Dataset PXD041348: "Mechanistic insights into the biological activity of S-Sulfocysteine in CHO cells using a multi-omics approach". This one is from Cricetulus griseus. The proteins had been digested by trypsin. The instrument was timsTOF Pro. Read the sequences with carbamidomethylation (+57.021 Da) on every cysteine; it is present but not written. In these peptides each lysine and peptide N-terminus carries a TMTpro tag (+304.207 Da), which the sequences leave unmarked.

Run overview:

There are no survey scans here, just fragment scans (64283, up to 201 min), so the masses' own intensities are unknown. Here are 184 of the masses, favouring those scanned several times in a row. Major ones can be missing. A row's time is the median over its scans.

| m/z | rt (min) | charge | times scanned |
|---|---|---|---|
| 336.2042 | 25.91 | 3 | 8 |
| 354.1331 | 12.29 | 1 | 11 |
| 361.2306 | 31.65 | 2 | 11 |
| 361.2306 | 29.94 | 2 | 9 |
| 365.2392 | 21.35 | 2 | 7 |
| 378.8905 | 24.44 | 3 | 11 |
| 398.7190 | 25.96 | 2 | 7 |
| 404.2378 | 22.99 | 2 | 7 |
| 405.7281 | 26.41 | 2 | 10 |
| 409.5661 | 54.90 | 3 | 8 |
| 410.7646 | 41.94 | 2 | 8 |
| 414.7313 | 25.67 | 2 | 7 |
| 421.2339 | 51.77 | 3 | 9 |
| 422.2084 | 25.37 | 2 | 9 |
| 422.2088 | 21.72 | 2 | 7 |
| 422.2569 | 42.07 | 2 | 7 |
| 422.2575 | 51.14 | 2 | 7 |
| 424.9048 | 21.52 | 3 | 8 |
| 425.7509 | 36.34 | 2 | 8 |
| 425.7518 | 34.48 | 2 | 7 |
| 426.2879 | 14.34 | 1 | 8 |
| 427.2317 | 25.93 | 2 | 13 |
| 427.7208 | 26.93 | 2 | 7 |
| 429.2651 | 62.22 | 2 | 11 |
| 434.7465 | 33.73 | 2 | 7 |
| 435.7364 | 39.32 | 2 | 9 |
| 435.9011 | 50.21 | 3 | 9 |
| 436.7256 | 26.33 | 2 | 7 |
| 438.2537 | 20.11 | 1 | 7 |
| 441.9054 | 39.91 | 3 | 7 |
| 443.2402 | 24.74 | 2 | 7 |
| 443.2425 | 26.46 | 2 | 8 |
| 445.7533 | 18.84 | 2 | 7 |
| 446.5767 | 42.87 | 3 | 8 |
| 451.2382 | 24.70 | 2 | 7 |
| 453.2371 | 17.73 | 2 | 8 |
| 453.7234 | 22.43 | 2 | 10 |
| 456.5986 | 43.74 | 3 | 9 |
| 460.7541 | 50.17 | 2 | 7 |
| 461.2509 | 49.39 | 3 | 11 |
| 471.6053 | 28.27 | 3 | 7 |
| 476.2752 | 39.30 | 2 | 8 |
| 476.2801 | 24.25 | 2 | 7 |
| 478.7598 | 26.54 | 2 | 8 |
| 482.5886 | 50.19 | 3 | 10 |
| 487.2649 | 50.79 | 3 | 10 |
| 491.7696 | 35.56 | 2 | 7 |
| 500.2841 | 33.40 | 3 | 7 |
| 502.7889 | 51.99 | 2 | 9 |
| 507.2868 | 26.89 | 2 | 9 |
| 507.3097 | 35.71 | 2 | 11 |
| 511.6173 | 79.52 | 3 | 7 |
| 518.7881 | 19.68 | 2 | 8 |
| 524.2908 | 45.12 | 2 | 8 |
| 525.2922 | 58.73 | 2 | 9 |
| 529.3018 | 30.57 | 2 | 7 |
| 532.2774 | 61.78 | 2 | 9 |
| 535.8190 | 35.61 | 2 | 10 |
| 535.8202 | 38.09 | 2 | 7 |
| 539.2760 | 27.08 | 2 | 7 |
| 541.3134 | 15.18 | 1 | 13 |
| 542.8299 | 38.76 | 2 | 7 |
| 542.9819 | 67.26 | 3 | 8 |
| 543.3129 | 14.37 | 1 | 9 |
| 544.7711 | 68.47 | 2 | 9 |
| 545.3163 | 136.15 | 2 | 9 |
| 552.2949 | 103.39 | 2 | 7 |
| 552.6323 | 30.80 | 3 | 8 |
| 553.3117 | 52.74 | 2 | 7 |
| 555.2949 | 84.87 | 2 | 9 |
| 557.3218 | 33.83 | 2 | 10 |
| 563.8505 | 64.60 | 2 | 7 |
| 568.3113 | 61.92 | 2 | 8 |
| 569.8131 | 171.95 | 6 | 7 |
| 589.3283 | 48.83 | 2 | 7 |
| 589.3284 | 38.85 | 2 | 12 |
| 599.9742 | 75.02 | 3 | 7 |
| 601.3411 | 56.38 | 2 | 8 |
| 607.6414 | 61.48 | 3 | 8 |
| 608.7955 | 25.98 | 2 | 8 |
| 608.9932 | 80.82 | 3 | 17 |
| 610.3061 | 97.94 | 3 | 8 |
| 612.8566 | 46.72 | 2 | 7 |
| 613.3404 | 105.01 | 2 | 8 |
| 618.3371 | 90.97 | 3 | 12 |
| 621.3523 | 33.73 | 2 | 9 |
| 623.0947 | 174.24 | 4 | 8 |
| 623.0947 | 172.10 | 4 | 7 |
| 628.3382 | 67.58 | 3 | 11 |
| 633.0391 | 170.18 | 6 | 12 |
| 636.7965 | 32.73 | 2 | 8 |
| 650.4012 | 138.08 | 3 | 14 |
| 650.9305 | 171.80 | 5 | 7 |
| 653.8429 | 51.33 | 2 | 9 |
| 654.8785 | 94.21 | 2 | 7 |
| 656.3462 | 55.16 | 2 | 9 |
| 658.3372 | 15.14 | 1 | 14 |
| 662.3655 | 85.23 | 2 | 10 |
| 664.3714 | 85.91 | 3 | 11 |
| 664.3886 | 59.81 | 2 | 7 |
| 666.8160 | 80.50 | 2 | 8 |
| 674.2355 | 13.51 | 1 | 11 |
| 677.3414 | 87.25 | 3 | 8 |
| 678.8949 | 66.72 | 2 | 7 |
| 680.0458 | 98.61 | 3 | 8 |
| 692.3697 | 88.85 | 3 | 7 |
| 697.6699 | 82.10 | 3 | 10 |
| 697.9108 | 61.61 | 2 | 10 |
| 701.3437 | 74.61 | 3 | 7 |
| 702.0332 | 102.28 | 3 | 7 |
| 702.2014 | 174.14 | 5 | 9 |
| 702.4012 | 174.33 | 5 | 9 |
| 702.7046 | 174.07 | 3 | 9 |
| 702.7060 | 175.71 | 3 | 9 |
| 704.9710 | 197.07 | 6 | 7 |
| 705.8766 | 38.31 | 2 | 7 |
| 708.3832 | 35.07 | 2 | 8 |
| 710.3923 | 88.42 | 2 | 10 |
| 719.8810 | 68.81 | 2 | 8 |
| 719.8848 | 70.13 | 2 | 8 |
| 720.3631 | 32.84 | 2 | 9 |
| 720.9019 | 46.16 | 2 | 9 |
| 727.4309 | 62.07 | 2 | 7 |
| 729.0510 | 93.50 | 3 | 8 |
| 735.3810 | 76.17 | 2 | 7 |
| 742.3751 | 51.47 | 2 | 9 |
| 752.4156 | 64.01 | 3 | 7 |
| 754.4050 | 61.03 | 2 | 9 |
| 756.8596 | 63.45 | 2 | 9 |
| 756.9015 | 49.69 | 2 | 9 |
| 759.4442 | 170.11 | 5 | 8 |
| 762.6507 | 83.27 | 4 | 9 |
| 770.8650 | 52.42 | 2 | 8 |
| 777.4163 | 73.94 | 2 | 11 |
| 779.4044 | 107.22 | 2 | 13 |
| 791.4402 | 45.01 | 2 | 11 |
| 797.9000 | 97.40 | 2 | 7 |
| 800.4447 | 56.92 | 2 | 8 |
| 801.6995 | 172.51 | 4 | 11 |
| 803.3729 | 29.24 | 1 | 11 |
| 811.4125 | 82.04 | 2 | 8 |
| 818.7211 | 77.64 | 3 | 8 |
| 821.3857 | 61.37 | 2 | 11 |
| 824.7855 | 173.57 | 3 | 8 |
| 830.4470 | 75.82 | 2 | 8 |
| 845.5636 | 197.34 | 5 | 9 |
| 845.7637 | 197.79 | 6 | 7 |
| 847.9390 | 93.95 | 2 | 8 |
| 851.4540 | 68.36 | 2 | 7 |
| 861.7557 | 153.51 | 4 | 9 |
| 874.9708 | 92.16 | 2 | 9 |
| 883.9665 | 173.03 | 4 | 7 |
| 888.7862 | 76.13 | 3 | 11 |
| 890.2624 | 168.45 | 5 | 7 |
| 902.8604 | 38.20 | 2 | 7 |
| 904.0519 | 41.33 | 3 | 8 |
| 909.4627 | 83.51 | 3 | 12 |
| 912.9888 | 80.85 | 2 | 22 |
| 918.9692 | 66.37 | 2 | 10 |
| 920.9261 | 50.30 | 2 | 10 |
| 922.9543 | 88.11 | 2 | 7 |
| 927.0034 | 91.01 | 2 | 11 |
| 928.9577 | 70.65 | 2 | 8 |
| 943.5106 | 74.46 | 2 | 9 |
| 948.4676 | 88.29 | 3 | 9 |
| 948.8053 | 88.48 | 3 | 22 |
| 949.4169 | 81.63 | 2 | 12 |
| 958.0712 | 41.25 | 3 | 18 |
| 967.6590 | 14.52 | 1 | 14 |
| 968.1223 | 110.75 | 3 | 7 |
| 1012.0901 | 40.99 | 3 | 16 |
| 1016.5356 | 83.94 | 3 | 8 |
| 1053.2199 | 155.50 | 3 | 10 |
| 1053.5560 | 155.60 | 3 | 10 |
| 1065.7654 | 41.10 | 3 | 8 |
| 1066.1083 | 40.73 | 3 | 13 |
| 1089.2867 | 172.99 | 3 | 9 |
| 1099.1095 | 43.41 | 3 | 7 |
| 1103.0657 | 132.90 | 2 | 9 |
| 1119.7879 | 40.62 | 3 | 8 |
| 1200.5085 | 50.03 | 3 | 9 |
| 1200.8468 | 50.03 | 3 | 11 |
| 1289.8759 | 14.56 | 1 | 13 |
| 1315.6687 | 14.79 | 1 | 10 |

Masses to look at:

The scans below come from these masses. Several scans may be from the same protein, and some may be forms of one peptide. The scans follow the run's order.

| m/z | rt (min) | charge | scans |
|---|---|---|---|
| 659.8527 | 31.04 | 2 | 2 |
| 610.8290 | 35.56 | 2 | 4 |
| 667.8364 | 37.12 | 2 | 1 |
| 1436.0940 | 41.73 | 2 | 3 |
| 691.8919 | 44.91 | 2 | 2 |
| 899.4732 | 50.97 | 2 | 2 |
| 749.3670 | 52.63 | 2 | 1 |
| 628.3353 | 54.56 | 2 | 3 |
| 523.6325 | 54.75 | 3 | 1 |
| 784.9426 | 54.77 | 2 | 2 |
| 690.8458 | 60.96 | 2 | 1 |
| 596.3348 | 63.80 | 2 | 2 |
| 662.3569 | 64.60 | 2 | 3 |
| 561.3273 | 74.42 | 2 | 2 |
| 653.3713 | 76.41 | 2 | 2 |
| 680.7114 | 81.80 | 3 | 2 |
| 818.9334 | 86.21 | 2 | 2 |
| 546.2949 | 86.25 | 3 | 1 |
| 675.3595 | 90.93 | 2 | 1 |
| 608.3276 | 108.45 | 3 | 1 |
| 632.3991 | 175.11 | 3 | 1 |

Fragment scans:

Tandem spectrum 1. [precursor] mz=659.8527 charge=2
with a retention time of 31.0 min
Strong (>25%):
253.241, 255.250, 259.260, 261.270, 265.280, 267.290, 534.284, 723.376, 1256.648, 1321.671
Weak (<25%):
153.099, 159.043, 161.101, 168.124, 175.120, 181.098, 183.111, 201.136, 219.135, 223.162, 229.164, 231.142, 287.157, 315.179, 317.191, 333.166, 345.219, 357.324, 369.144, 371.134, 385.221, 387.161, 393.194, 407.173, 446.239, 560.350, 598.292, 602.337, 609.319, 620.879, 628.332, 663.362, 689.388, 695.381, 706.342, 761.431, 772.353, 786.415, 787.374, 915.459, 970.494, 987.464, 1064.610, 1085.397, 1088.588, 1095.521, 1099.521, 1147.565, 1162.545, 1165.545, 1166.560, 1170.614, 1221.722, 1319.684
Identified fragments: -
ID: not identified

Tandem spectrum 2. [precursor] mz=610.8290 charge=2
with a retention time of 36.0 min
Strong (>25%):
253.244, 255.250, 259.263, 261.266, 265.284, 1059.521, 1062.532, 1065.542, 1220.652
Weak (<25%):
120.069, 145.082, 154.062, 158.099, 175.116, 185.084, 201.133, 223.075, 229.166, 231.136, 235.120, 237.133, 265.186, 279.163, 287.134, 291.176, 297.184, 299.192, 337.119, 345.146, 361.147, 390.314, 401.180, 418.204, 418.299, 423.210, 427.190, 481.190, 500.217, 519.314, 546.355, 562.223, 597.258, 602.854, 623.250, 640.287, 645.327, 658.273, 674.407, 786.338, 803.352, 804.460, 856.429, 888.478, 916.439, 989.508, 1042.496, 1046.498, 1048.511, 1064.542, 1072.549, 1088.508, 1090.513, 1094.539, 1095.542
Identified fragments: 175.12 y1 +R, 418.20 y3 +NE, 803.35 y6 +QQE, 418.30 b1 +L, 546.36 b2 +Q, 674.41 b3 +Q, 287.13 y2-NH3, 401.18 y3-NH3, 658.27 y5-NH3, 786.34 y6-NH3, 1220.65 parent
ID: LQQENER - tentative
Protein: cAMP-dependent protein kinase type II-beta regulatory subunit isoform X2 (Prkar2b, A0A9J7GYI5), if the peptide is right

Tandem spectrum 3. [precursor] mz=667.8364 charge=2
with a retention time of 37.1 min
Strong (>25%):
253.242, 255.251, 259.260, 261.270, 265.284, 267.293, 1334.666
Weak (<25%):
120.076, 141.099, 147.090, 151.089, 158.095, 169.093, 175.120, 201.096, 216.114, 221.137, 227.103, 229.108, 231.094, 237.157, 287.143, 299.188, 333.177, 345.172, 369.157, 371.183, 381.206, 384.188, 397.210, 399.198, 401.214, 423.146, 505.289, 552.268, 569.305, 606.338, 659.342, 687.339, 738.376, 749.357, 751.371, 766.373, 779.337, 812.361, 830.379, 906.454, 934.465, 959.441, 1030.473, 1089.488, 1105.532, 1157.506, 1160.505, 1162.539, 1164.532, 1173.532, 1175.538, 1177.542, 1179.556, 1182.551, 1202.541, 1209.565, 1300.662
Identified fragments: 175.12 y1 +R, 401.21 y3 +PE, 569.31 y5 +PA, 830.38 y7 +TC, 959.44 y8 +E, 505.29 b2 +AE, 606.34 b3 +T, 766.37 b4 +C, 934.47 b6 +PA, 158.10 y1-NH3, 384.19 y3-NH3, 552.27 y5-NH3, 812.36 y7-H2O, 738.38 a4, 1334.67 parent
ID: AETCPAPER - leaning
Protein: Unconventional myosin-Ic (Myo1c, A0A8C2M4C8), if the peptide is right

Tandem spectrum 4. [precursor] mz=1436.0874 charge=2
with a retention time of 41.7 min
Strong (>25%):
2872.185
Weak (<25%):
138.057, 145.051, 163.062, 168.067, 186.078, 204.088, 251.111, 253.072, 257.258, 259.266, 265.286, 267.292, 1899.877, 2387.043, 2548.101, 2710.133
Identified fragments: -
ID: unassigned

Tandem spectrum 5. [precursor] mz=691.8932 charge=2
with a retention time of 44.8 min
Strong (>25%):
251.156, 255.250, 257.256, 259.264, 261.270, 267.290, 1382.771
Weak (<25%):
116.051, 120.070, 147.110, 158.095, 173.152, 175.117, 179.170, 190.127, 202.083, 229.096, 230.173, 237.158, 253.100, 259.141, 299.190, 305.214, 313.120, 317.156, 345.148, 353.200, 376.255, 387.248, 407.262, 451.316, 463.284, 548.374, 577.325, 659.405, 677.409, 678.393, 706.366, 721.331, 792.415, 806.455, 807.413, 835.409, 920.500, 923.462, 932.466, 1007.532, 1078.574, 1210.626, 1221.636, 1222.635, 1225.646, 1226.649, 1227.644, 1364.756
Identified fragments: 451.32 y1 +K, 548.37 y2 +P, 677.41 y3 +E, 806.46 y4 +E, 920.50 y5 +N, 1007.53 y6 +S, 376.26 b1 +A, 463.28 b2 +S, 577.33 b3 +N, 706.37 b4 +E, 835.41 b5 +E, 932.47 b6 +P, 659.41 y3-H2O, 807.41 a5, 1382.77 parent, 305.21 whole tag
ID: ASNEEPK - fairly confident
Protein: Apoptosis inhibitor 5 (Api5, A0A9J7G9F8)

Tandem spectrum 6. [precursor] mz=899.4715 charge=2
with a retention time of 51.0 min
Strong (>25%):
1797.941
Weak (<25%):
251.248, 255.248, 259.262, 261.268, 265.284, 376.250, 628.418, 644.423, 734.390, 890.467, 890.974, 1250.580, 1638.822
Identified fragments: 376.25 b1 +A, 1250.58 b10, 890.47 parent-H2O++, 890.97 parent-NH3++, 1797.94 parent
ID: ANEDTSSGSPPK - tentative
Protein: Apoptosis inhibitor 5 (Api5, A0A9J7G9F8), if the peptide is right

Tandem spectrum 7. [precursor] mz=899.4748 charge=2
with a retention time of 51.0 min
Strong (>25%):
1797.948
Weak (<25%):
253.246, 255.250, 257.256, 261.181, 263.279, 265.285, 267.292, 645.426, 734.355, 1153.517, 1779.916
Identified fragments: 645.43 y3 +PPK, 734.36 b4, 1153.52 b9, 1797.95 parent
ID: ANEDTSSGSPPK - tentative
Protein: Apoptosis inhibitor 5 (Api5, A0A9J7G9F8), if the peptide is right

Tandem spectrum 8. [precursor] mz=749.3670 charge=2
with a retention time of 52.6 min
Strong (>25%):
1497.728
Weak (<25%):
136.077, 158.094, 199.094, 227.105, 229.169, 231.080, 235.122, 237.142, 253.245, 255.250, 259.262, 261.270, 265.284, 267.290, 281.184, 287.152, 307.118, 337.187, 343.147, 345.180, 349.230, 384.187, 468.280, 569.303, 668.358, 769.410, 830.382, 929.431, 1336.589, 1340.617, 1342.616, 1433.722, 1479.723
Identified fragments: 569.30 y5, 830.38 y7 +TC, 468.28 b1 +Y, 668.36 b3 +AE, 769.41 b4 +T, 929.43 b5 +C, 158.09 y1-NH3, 384.19 y3-NH3, 1497.73 parent, 136.08 Imm-Y
ID: YAETCPAPER - leaning
Protein: Unconventional myosin-Ic (Myo1c, A0A8C2M4C8), if the peptide is right

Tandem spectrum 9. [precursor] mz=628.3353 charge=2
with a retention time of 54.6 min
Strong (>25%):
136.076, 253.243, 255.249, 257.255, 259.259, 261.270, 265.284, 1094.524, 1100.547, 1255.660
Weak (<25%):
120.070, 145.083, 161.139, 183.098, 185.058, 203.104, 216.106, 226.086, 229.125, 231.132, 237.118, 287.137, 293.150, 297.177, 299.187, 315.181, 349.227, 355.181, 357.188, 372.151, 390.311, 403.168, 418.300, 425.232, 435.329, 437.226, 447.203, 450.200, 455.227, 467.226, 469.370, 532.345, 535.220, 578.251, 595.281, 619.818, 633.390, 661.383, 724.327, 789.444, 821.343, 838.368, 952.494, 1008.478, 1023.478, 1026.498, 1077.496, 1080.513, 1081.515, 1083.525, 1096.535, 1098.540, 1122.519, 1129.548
Identified fragments: 467.23 y3 +YER, 595.28 y4 +Q, 724.33 y5 +E, 838.37 y6 +N, 418.30 b1 +L, 532.35 b2 +N, 661.38 b3 +E, 789.44 b4 +Q, 952.49 b5 +Y, 287.14 y2-NH3, 450.20 y3-NH3, 578.25 y4-NH3, 821.34 y6-NH3, 390.31 a1, 633.39 a3, 619.82 parent-NH3++, 1255.66 parent, 136.08 Imm-Y
ID: LNEQYER - fairly confident
Protein: Caprin-1 isoform X2 (Caprin1, A0A9J7JVV4)

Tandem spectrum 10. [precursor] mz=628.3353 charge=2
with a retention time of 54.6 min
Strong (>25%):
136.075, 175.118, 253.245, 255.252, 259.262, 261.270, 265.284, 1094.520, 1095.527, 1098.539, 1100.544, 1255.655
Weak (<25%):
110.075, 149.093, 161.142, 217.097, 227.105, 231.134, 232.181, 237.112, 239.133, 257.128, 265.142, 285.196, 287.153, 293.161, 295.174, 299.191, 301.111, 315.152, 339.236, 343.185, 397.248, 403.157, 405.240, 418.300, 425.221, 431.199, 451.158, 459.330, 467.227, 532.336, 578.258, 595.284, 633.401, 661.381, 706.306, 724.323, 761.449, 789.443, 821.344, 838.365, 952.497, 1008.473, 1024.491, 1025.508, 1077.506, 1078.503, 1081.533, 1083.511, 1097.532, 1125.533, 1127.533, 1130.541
The same precursor as scan 9 and at about the same time. Recurring here: scan 9's b2, b3, b4, b5, y3, y4, y5 and y6.
Identified fragments: 175.12 y1 +R, 467.23 y3 +YE, 595.28 y4 +Q, 724.32 y5 +E, 838.37 y6 +N, 418.30 b1 +L, 532.34 b2 +N, 661.38 b3 +E, 789.44 b4 +Q, 952.50 b5 +Y, 1081.53 b6 +E, 578.26 y4-NH3, 706.31 y5-H2O, 821.34 y6-NH3, 633.40 a3, 761.45 a4, 1255.66 parent, 136.08 Imm-Y
ID: LNEQYER - confident
Protein: Caprin-1 isoform X2 (Caprin1, A0A9J7JVV4)

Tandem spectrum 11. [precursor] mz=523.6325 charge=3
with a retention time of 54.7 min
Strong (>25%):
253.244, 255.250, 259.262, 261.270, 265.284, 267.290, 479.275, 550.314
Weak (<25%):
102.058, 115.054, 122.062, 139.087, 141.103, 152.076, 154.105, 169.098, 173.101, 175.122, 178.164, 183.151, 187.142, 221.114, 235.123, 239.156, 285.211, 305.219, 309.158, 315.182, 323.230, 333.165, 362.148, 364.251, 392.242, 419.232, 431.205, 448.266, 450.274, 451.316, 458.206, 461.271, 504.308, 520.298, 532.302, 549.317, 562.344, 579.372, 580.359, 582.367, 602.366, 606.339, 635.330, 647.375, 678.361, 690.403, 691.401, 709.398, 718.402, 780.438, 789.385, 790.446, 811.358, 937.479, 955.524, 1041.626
Identified fragments: 451.32 y1 +K, 580.36 y2 +E, 709.40 y3 +E, 780.44 y4 +A, 392.24 b1 +S, 479.28 b2 +S, 550.31 b3 +A, 647.38 b4 +P, 718.40 b5 +A, 562.34 y2-H2O, 691.40 y3-H2O, 461.27 b2-H2O, 532.30 b3-H2O, 364.25 a1, 690.40 a5
ID: SSAPAAAEEK - confident
Protein: Large ribosomal subunit protein P2 (Rplp2, G3I3H2)

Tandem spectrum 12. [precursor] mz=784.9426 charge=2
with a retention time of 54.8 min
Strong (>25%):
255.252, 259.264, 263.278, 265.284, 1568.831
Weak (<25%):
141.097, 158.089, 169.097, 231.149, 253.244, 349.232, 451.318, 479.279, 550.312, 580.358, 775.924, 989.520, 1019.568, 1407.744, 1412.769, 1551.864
Same neutral mass as scan 11, at another charge and at about the same time. Shared peaks include that scan's b2, b3, y1 and y2.
Identified fragments: 451.32 y1 +K, 580.36 y2 +E, 1019.57 y7, 479.28 b2 +SS, 550.31 b3 +A, 989.52 b8, 775.92 parent-H2O++
ID: SSAPAAAEEK - fairly confident
Protein: Large ribosomal subunit protein P2 (Rplp2, G3I3H2)

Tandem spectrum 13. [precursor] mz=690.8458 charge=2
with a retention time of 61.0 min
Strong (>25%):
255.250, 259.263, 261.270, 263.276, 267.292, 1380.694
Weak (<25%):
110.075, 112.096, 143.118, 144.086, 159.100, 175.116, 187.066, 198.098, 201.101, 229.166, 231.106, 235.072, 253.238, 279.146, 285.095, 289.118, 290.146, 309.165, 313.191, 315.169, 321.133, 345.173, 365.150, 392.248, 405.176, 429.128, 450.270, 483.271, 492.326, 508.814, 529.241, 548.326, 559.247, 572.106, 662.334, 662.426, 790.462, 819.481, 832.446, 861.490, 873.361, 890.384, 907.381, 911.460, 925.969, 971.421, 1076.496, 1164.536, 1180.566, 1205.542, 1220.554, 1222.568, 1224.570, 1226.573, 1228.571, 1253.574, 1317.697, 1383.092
Identified fragments: 175.12 y1 +R, 290.15 y2 +D, 405.18 y3 +D, 890.38 y8, 392.25 b1 +S, 548.33 b3 +VG, 790.46 b5 +IE, 861.49 b6 +A, 873.36 y8-NH3, 1380.69 parent
ID: SVGIEADDDR - fairly confident
Protein: Large ribosomal subunit protein P2 (Rplp2, G3I3H2)

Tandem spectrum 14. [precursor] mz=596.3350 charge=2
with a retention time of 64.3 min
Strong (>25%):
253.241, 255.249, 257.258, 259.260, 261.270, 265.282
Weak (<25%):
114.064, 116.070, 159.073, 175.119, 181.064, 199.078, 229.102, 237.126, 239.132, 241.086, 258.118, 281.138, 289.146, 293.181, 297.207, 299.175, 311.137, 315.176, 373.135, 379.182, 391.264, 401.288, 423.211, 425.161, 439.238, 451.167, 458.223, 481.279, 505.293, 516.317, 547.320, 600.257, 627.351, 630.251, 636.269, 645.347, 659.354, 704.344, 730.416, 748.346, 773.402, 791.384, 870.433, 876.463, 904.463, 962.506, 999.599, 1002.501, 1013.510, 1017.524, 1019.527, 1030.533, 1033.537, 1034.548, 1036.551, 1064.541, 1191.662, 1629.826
Identified fragments: 175.12 y1 +R, 401.29 y3 +LL, 516.32 y4 +D, 645.35 y5 +E, 773.40 y6 +Q, 547.32 b2 +NQ, 791.38 b4 +ED, 904.46 b5 +L, 627.35 y5-H2O, 391.26 a1, 1191.66 parent
ID: NQEDLLR - fairly confident
Protein: Diphthine--ammonia ligase (Dph6, G3H5P7)

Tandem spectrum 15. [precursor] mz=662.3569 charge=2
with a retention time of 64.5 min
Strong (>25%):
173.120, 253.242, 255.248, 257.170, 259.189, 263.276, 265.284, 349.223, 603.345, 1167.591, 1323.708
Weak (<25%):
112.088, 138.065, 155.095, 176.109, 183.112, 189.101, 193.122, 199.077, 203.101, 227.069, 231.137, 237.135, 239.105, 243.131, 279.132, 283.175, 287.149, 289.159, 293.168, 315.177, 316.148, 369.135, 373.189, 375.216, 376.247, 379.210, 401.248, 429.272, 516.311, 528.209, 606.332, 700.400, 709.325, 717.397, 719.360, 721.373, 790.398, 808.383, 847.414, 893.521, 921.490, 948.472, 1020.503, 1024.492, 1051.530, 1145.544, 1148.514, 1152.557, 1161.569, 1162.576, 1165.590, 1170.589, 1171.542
Identified fragments: 516.31 y4, 603.35 y5 +S, 847.41 y7 +ED, 948.47 y8 +T, 376.25 b1 +A, 606.33 b3 +TE, 721.37 b4 +D, 921.49 b6 +SL, 293.17 y5-H2O++, 790.40 b5-H2O, 1323.71 parent, 112.09 Imm-R-NH3
ID: ATEDSLEVR - leaning
Protein: Unconventional myosin-Ic (Myo1c, A0A8C2M4C8), if the peptide is right

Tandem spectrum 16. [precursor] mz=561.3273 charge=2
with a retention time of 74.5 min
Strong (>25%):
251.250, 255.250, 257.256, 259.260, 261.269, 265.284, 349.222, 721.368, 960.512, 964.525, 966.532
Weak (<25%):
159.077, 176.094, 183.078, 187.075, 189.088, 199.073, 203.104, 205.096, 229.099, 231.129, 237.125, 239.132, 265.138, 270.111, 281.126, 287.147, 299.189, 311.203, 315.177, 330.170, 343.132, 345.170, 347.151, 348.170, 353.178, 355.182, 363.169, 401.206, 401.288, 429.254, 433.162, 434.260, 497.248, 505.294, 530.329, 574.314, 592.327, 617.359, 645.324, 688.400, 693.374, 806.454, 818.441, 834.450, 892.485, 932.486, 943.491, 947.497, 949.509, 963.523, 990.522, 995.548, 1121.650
Identified fragments: 401.29 y3 +LLR, 530.33 y4 +E, 617.36 y5 +S, 688.40 y6 +A, 434.26 b1 +E, 505.29 b2 +A, 592.33 b3 +S, 721.37 b4 +E, 834.45 b5 +L, 574.31 b3-H2O, 693.37 a4, 806.45 a5, 1121.65 parent
ID: EASELLR - fairly confident
Protein: Unconventional myosin-Ic (Myo1c, A0A8C2M4C8)

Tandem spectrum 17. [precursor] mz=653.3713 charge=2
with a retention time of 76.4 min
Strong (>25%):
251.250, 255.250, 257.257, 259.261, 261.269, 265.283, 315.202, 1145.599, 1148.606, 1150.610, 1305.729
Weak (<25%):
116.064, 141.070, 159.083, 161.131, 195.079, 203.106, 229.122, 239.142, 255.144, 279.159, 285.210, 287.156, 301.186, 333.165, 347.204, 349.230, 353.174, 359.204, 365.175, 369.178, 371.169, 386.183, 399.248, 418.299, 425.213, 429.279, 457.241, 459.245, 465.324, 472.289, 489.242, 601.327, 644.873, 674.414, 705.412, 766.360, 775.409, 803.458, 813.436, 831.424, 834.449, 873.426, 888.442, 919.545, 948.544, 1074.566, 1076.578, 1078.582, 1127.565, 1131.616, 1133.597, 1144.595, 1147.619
Identified fragments: 359.20 y3 +SPR, 472.29 y4 +I, 601.33 y5 +E, 831.42 y7 +TE, 888.44 y8 +G, 418.30 b1 +L, 705.41 b4 +GTE, 834.45 b5 +E, 1131.62 b8 +ISP, 255.14 y2-NH3, 1305.73 parent
ID: LGTEEISPR - fairly confident
Protein: Unconventional myosin-Ic (Myo1c, A0A8C2M4C8)

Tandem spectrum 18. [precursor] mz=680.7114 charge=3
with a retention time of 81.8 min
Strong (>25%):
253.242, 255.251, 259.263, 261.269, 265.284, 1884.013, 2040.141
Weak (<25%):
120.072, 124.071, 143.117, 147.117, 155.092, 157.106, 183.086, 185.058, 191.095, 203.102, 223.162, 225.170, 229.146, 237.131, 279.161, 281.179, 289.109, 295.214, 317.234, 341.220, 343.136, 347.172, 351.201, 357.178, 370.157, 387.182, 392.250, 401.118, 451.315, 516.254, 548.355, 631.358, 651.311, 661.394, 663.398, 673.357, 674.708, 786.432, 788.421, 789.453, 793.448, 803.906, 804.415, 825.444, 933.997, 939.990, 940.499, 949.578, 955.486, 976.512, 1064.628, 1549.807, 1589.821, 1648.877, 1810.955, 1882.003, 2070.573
Identified fragments: -
ID: unknown

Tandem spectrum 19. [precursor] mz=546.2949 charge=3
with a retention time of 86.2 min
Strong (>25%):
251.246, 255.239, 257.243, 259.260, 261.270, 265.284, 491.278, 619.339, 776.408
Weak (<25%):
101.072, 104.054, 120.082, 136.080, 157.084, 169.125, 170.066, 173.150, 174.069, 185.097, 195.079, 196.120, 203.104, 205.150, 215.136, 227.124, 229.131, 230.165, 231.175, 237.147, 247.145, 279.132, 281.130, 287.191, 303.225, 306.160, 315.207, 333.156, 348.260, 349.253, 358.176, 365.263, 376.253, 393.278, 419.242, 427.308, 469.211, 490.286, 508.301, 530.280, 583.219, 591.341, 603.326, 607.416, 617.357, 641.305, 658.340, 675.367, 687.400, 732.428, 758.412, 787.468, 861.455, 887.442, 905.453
Identified fragments: 306.16 y2 +MR, 419.24 y3 +L, 675.37 y5 +QQ, 776.41 y6 +T, 905.45 y7 +E, 376.25 b1 +A, 491.28 b2 +D, 619.34 b3 +Q, 732.43 b4 +I, 861.46 b5 +E, 530.28 y4-NH3, 658.34 y5-NH3, 758.41 y6-H2O, 887.44 y7-H2O, 348.26 a1, 591.34 a3, 358.18 int(TQQ), 101.07 Imm-Q, 104.05 Imm-M
ID: ADQIETQQLMR - confident
Protein: EH domain-containing protein 1 (Ehd1, A0A3L7HW61)

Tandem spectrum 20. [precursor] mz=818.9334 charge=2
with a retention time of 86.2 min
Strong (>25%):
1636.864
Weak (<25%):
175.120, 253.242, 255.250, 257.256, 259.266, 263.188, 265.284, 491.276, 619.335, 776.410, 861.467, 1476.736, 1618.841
The same neutral mass as scan 19, in a different charge state and at about the same time. Recurring here: scan 19's b2, b3, b5 and y6.
Identified fragments: 175.12 y1 +R, 776.41 y6, 491.28 b2 +AD, 619.34 b3 +Q, 861.47 b5 +IE, 1636.86 parent
ID: ADQIETQQLMR - fairly confident
Protein: EH domain-containing protein 1 (Ehd1, A0A3L7HW61)

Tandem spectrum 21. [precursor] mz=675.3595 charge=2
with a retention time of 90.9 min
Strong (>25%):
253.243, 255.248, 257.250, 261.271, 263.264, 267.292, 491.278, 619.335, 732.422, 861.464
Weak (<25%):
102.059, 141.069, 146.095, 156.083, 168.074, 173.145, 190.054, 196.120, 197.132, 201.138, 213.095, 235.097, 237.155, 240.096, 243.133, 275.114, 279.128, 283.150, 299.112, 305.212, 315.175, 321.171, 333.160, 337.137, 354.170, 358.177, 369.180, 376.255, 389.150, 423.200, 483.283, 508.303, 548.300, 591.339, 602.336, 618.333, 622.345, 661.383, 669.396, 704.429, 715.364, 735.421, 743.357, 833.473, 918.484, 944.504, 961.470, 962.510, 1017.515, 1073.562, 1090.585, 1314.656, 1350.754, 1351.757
Compared with scan 20, the neutral mass is about 287.15 Da lighter. Recurring here: scan 20's b2, b3 and b5.
Identified fragments: 376.26 b1 +A, 491.28 b2 +D, 619.34 b3 +Q, 732.42 b4 +I, 861.46 b5 +E, 962.51 b6 +T, 243.13 y2-NH3, 944.50 b6-H2O, 591.34 a3, 704.43 a4, 833.47 a5, 305.21 whole tag
ID: ADQIETQQL - fairly confident
Protein: EH domain-containing protein 1 (Ehd1, A0A3L7HW61)

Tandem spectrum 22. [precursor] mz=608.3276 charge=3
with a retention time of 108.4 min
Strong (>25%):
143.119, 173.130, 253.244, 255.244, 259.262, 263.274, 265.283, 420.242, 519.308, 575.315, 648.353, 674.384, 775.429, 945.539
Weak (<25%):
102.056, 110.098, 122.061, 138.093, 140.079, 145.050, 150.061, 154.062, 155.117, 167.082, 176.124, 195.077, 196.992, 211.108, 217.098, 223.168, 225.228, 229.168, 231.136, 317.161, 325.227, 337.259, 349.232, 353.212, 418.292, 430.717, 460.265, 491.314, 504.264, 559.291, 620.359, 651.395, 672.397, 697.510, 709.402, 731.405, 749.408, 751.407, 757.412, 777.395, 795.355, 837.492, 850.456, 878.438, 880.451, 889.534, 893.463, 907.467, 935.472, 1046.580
Identified fragments: 575.32 y5, 674.38 y6 +V, 775.43 y7 +T, 945.54 y9 +GI, 1046.58 y10 +T, 420.24 b1 +D, 519.31 b2 +V, 648.35 b3 +E, 777.40 b4 +E, 878.44 b5 +T, 935.47 b6 +G, 757.41 y7-H2O, 491.31 a2, 620.36 a3, 907.47 a6, 102.06 Imm-E
ID: DVEETGITVASLER - confident
Protein: Zinc finger CCCH domain-containing protein 15 (Zc3h15, A0A3L7HGA2)

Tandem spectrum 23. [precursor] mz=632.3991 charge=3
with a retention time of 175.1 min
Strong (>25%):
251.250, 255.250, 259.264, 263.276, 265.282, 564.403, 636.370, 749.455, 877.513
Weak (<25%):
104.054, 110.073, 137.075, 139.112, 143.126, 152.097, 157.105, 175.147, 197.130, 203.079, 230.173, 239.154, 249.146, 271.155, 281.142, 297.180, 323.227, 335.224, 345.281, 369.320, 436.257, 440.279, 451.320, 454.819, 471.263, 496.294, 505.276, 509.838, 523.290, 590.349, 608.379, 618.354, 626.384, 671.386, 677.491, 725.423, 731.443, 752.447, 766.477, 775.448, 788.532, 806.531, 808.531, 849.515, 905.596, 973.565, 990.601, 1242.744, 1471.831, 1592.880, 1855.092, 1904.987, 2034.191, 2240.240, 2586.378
Identified fragments: 451.32 y1 +K, 564.40 y2 +L, 677.49 y3 +I, 806.53 y4 +E, 905.60 y5 +V, 509.84 y6++ +L, 436.26 b1 +M, 523.29 b2 +S, 636.37 b3 +L, 749.46 b4 +L, 877.51 b5 +Q, 990.60 b6 +L, 788.53 y4-H2O, 505.28 b2-H2O, 618.35 b3-H2O, 731.44 b4-H2O, 973.57 b6-NH3, 608.38 a3, 849.52 a5, 104.05 Imm-M
ID: MSLLQLVEILK - confident
Protein: Unconventional myosin-Ic (Myo1c, A0A8C2M4C8)

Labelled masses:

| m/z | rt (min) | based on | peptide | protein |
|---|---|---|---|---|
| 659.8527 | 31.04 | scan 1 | not assigned | - |
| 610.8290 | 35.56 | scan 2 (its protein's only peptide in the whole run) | LQQENER (uncertain) | Prkar2b, if the peptide is right (rests on one peptide) |
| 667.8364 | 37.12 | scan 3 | AETCPAPER (uncertain) | Myo1c, if the peptide is right |
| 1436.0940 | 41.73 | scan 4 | not assigned | - |
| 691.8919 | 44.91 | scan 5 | ASNEEPK | Api5 |
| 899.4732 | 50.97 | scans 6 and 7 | ANEDTSSGSPPK (uncertain) | Api5, if the peptide is right |
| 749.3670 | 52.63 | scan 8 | YAETCPAPER (uncertain) | Myo1c, if the peptide is right |
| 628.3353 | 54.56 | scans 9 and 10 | LNEQYER | Caprin1 |
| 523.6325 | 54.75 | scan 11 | SSAPAAAEEK | Rplp2 |
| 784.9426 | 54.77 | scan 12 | SSAPAAAEEK | Rplp2 |
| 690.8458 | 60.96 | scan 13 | SVGIEADDDR | Rplp2 |
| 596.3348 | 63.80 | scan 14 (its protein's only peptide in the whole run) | NQEDLLR | Dph6 (rests on one peptide) |
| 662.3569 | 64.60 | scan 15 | ATEDSLEVR (uncertain) | Myo1c, if the peptide is right |
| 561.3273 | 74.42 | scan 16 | EASELLR | Myo1c |
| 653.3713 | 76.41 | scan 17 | LGTEEISPR | Myo1c |
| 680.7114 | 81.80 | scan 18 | not assigned | - |
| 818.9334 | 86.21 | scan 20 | ADQIETQQLMR | Ehd1 |
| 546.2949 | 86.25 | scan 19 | ADQIETQQLMR | Ehd1 |
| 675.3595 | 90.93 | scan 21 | ADQIETQQL | Ehd1 |
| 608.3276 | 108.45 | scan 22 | DVEETGITVASLER | Zc3h15 |
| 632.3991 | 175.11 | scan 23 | MSLLQLVEILK | Myo1c |

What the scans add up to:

- Scans 11, 12 and 13: 2 peptides of Large ribosomal subunit protein P2 (Rplp2, G3I3H2). These scans cover residues 29-38 and 85-94 of its 115 residues.
- Scans 16, 17 and 23: 3 peptides of Unconventional myosin-Ic (Myo1c, A0A8C2M4C8). These scans cover residues 606-616, 842-848 and 901-909 of its 1063 residues. Scans 3, 8 and 15 may belong here too.
- Scans 19, 20 and 21: 2 peptides of EH domain-containing protein 1 (Ehd1, A0A3L7HW61). These scans cover residues 221-231 of its 534 residues.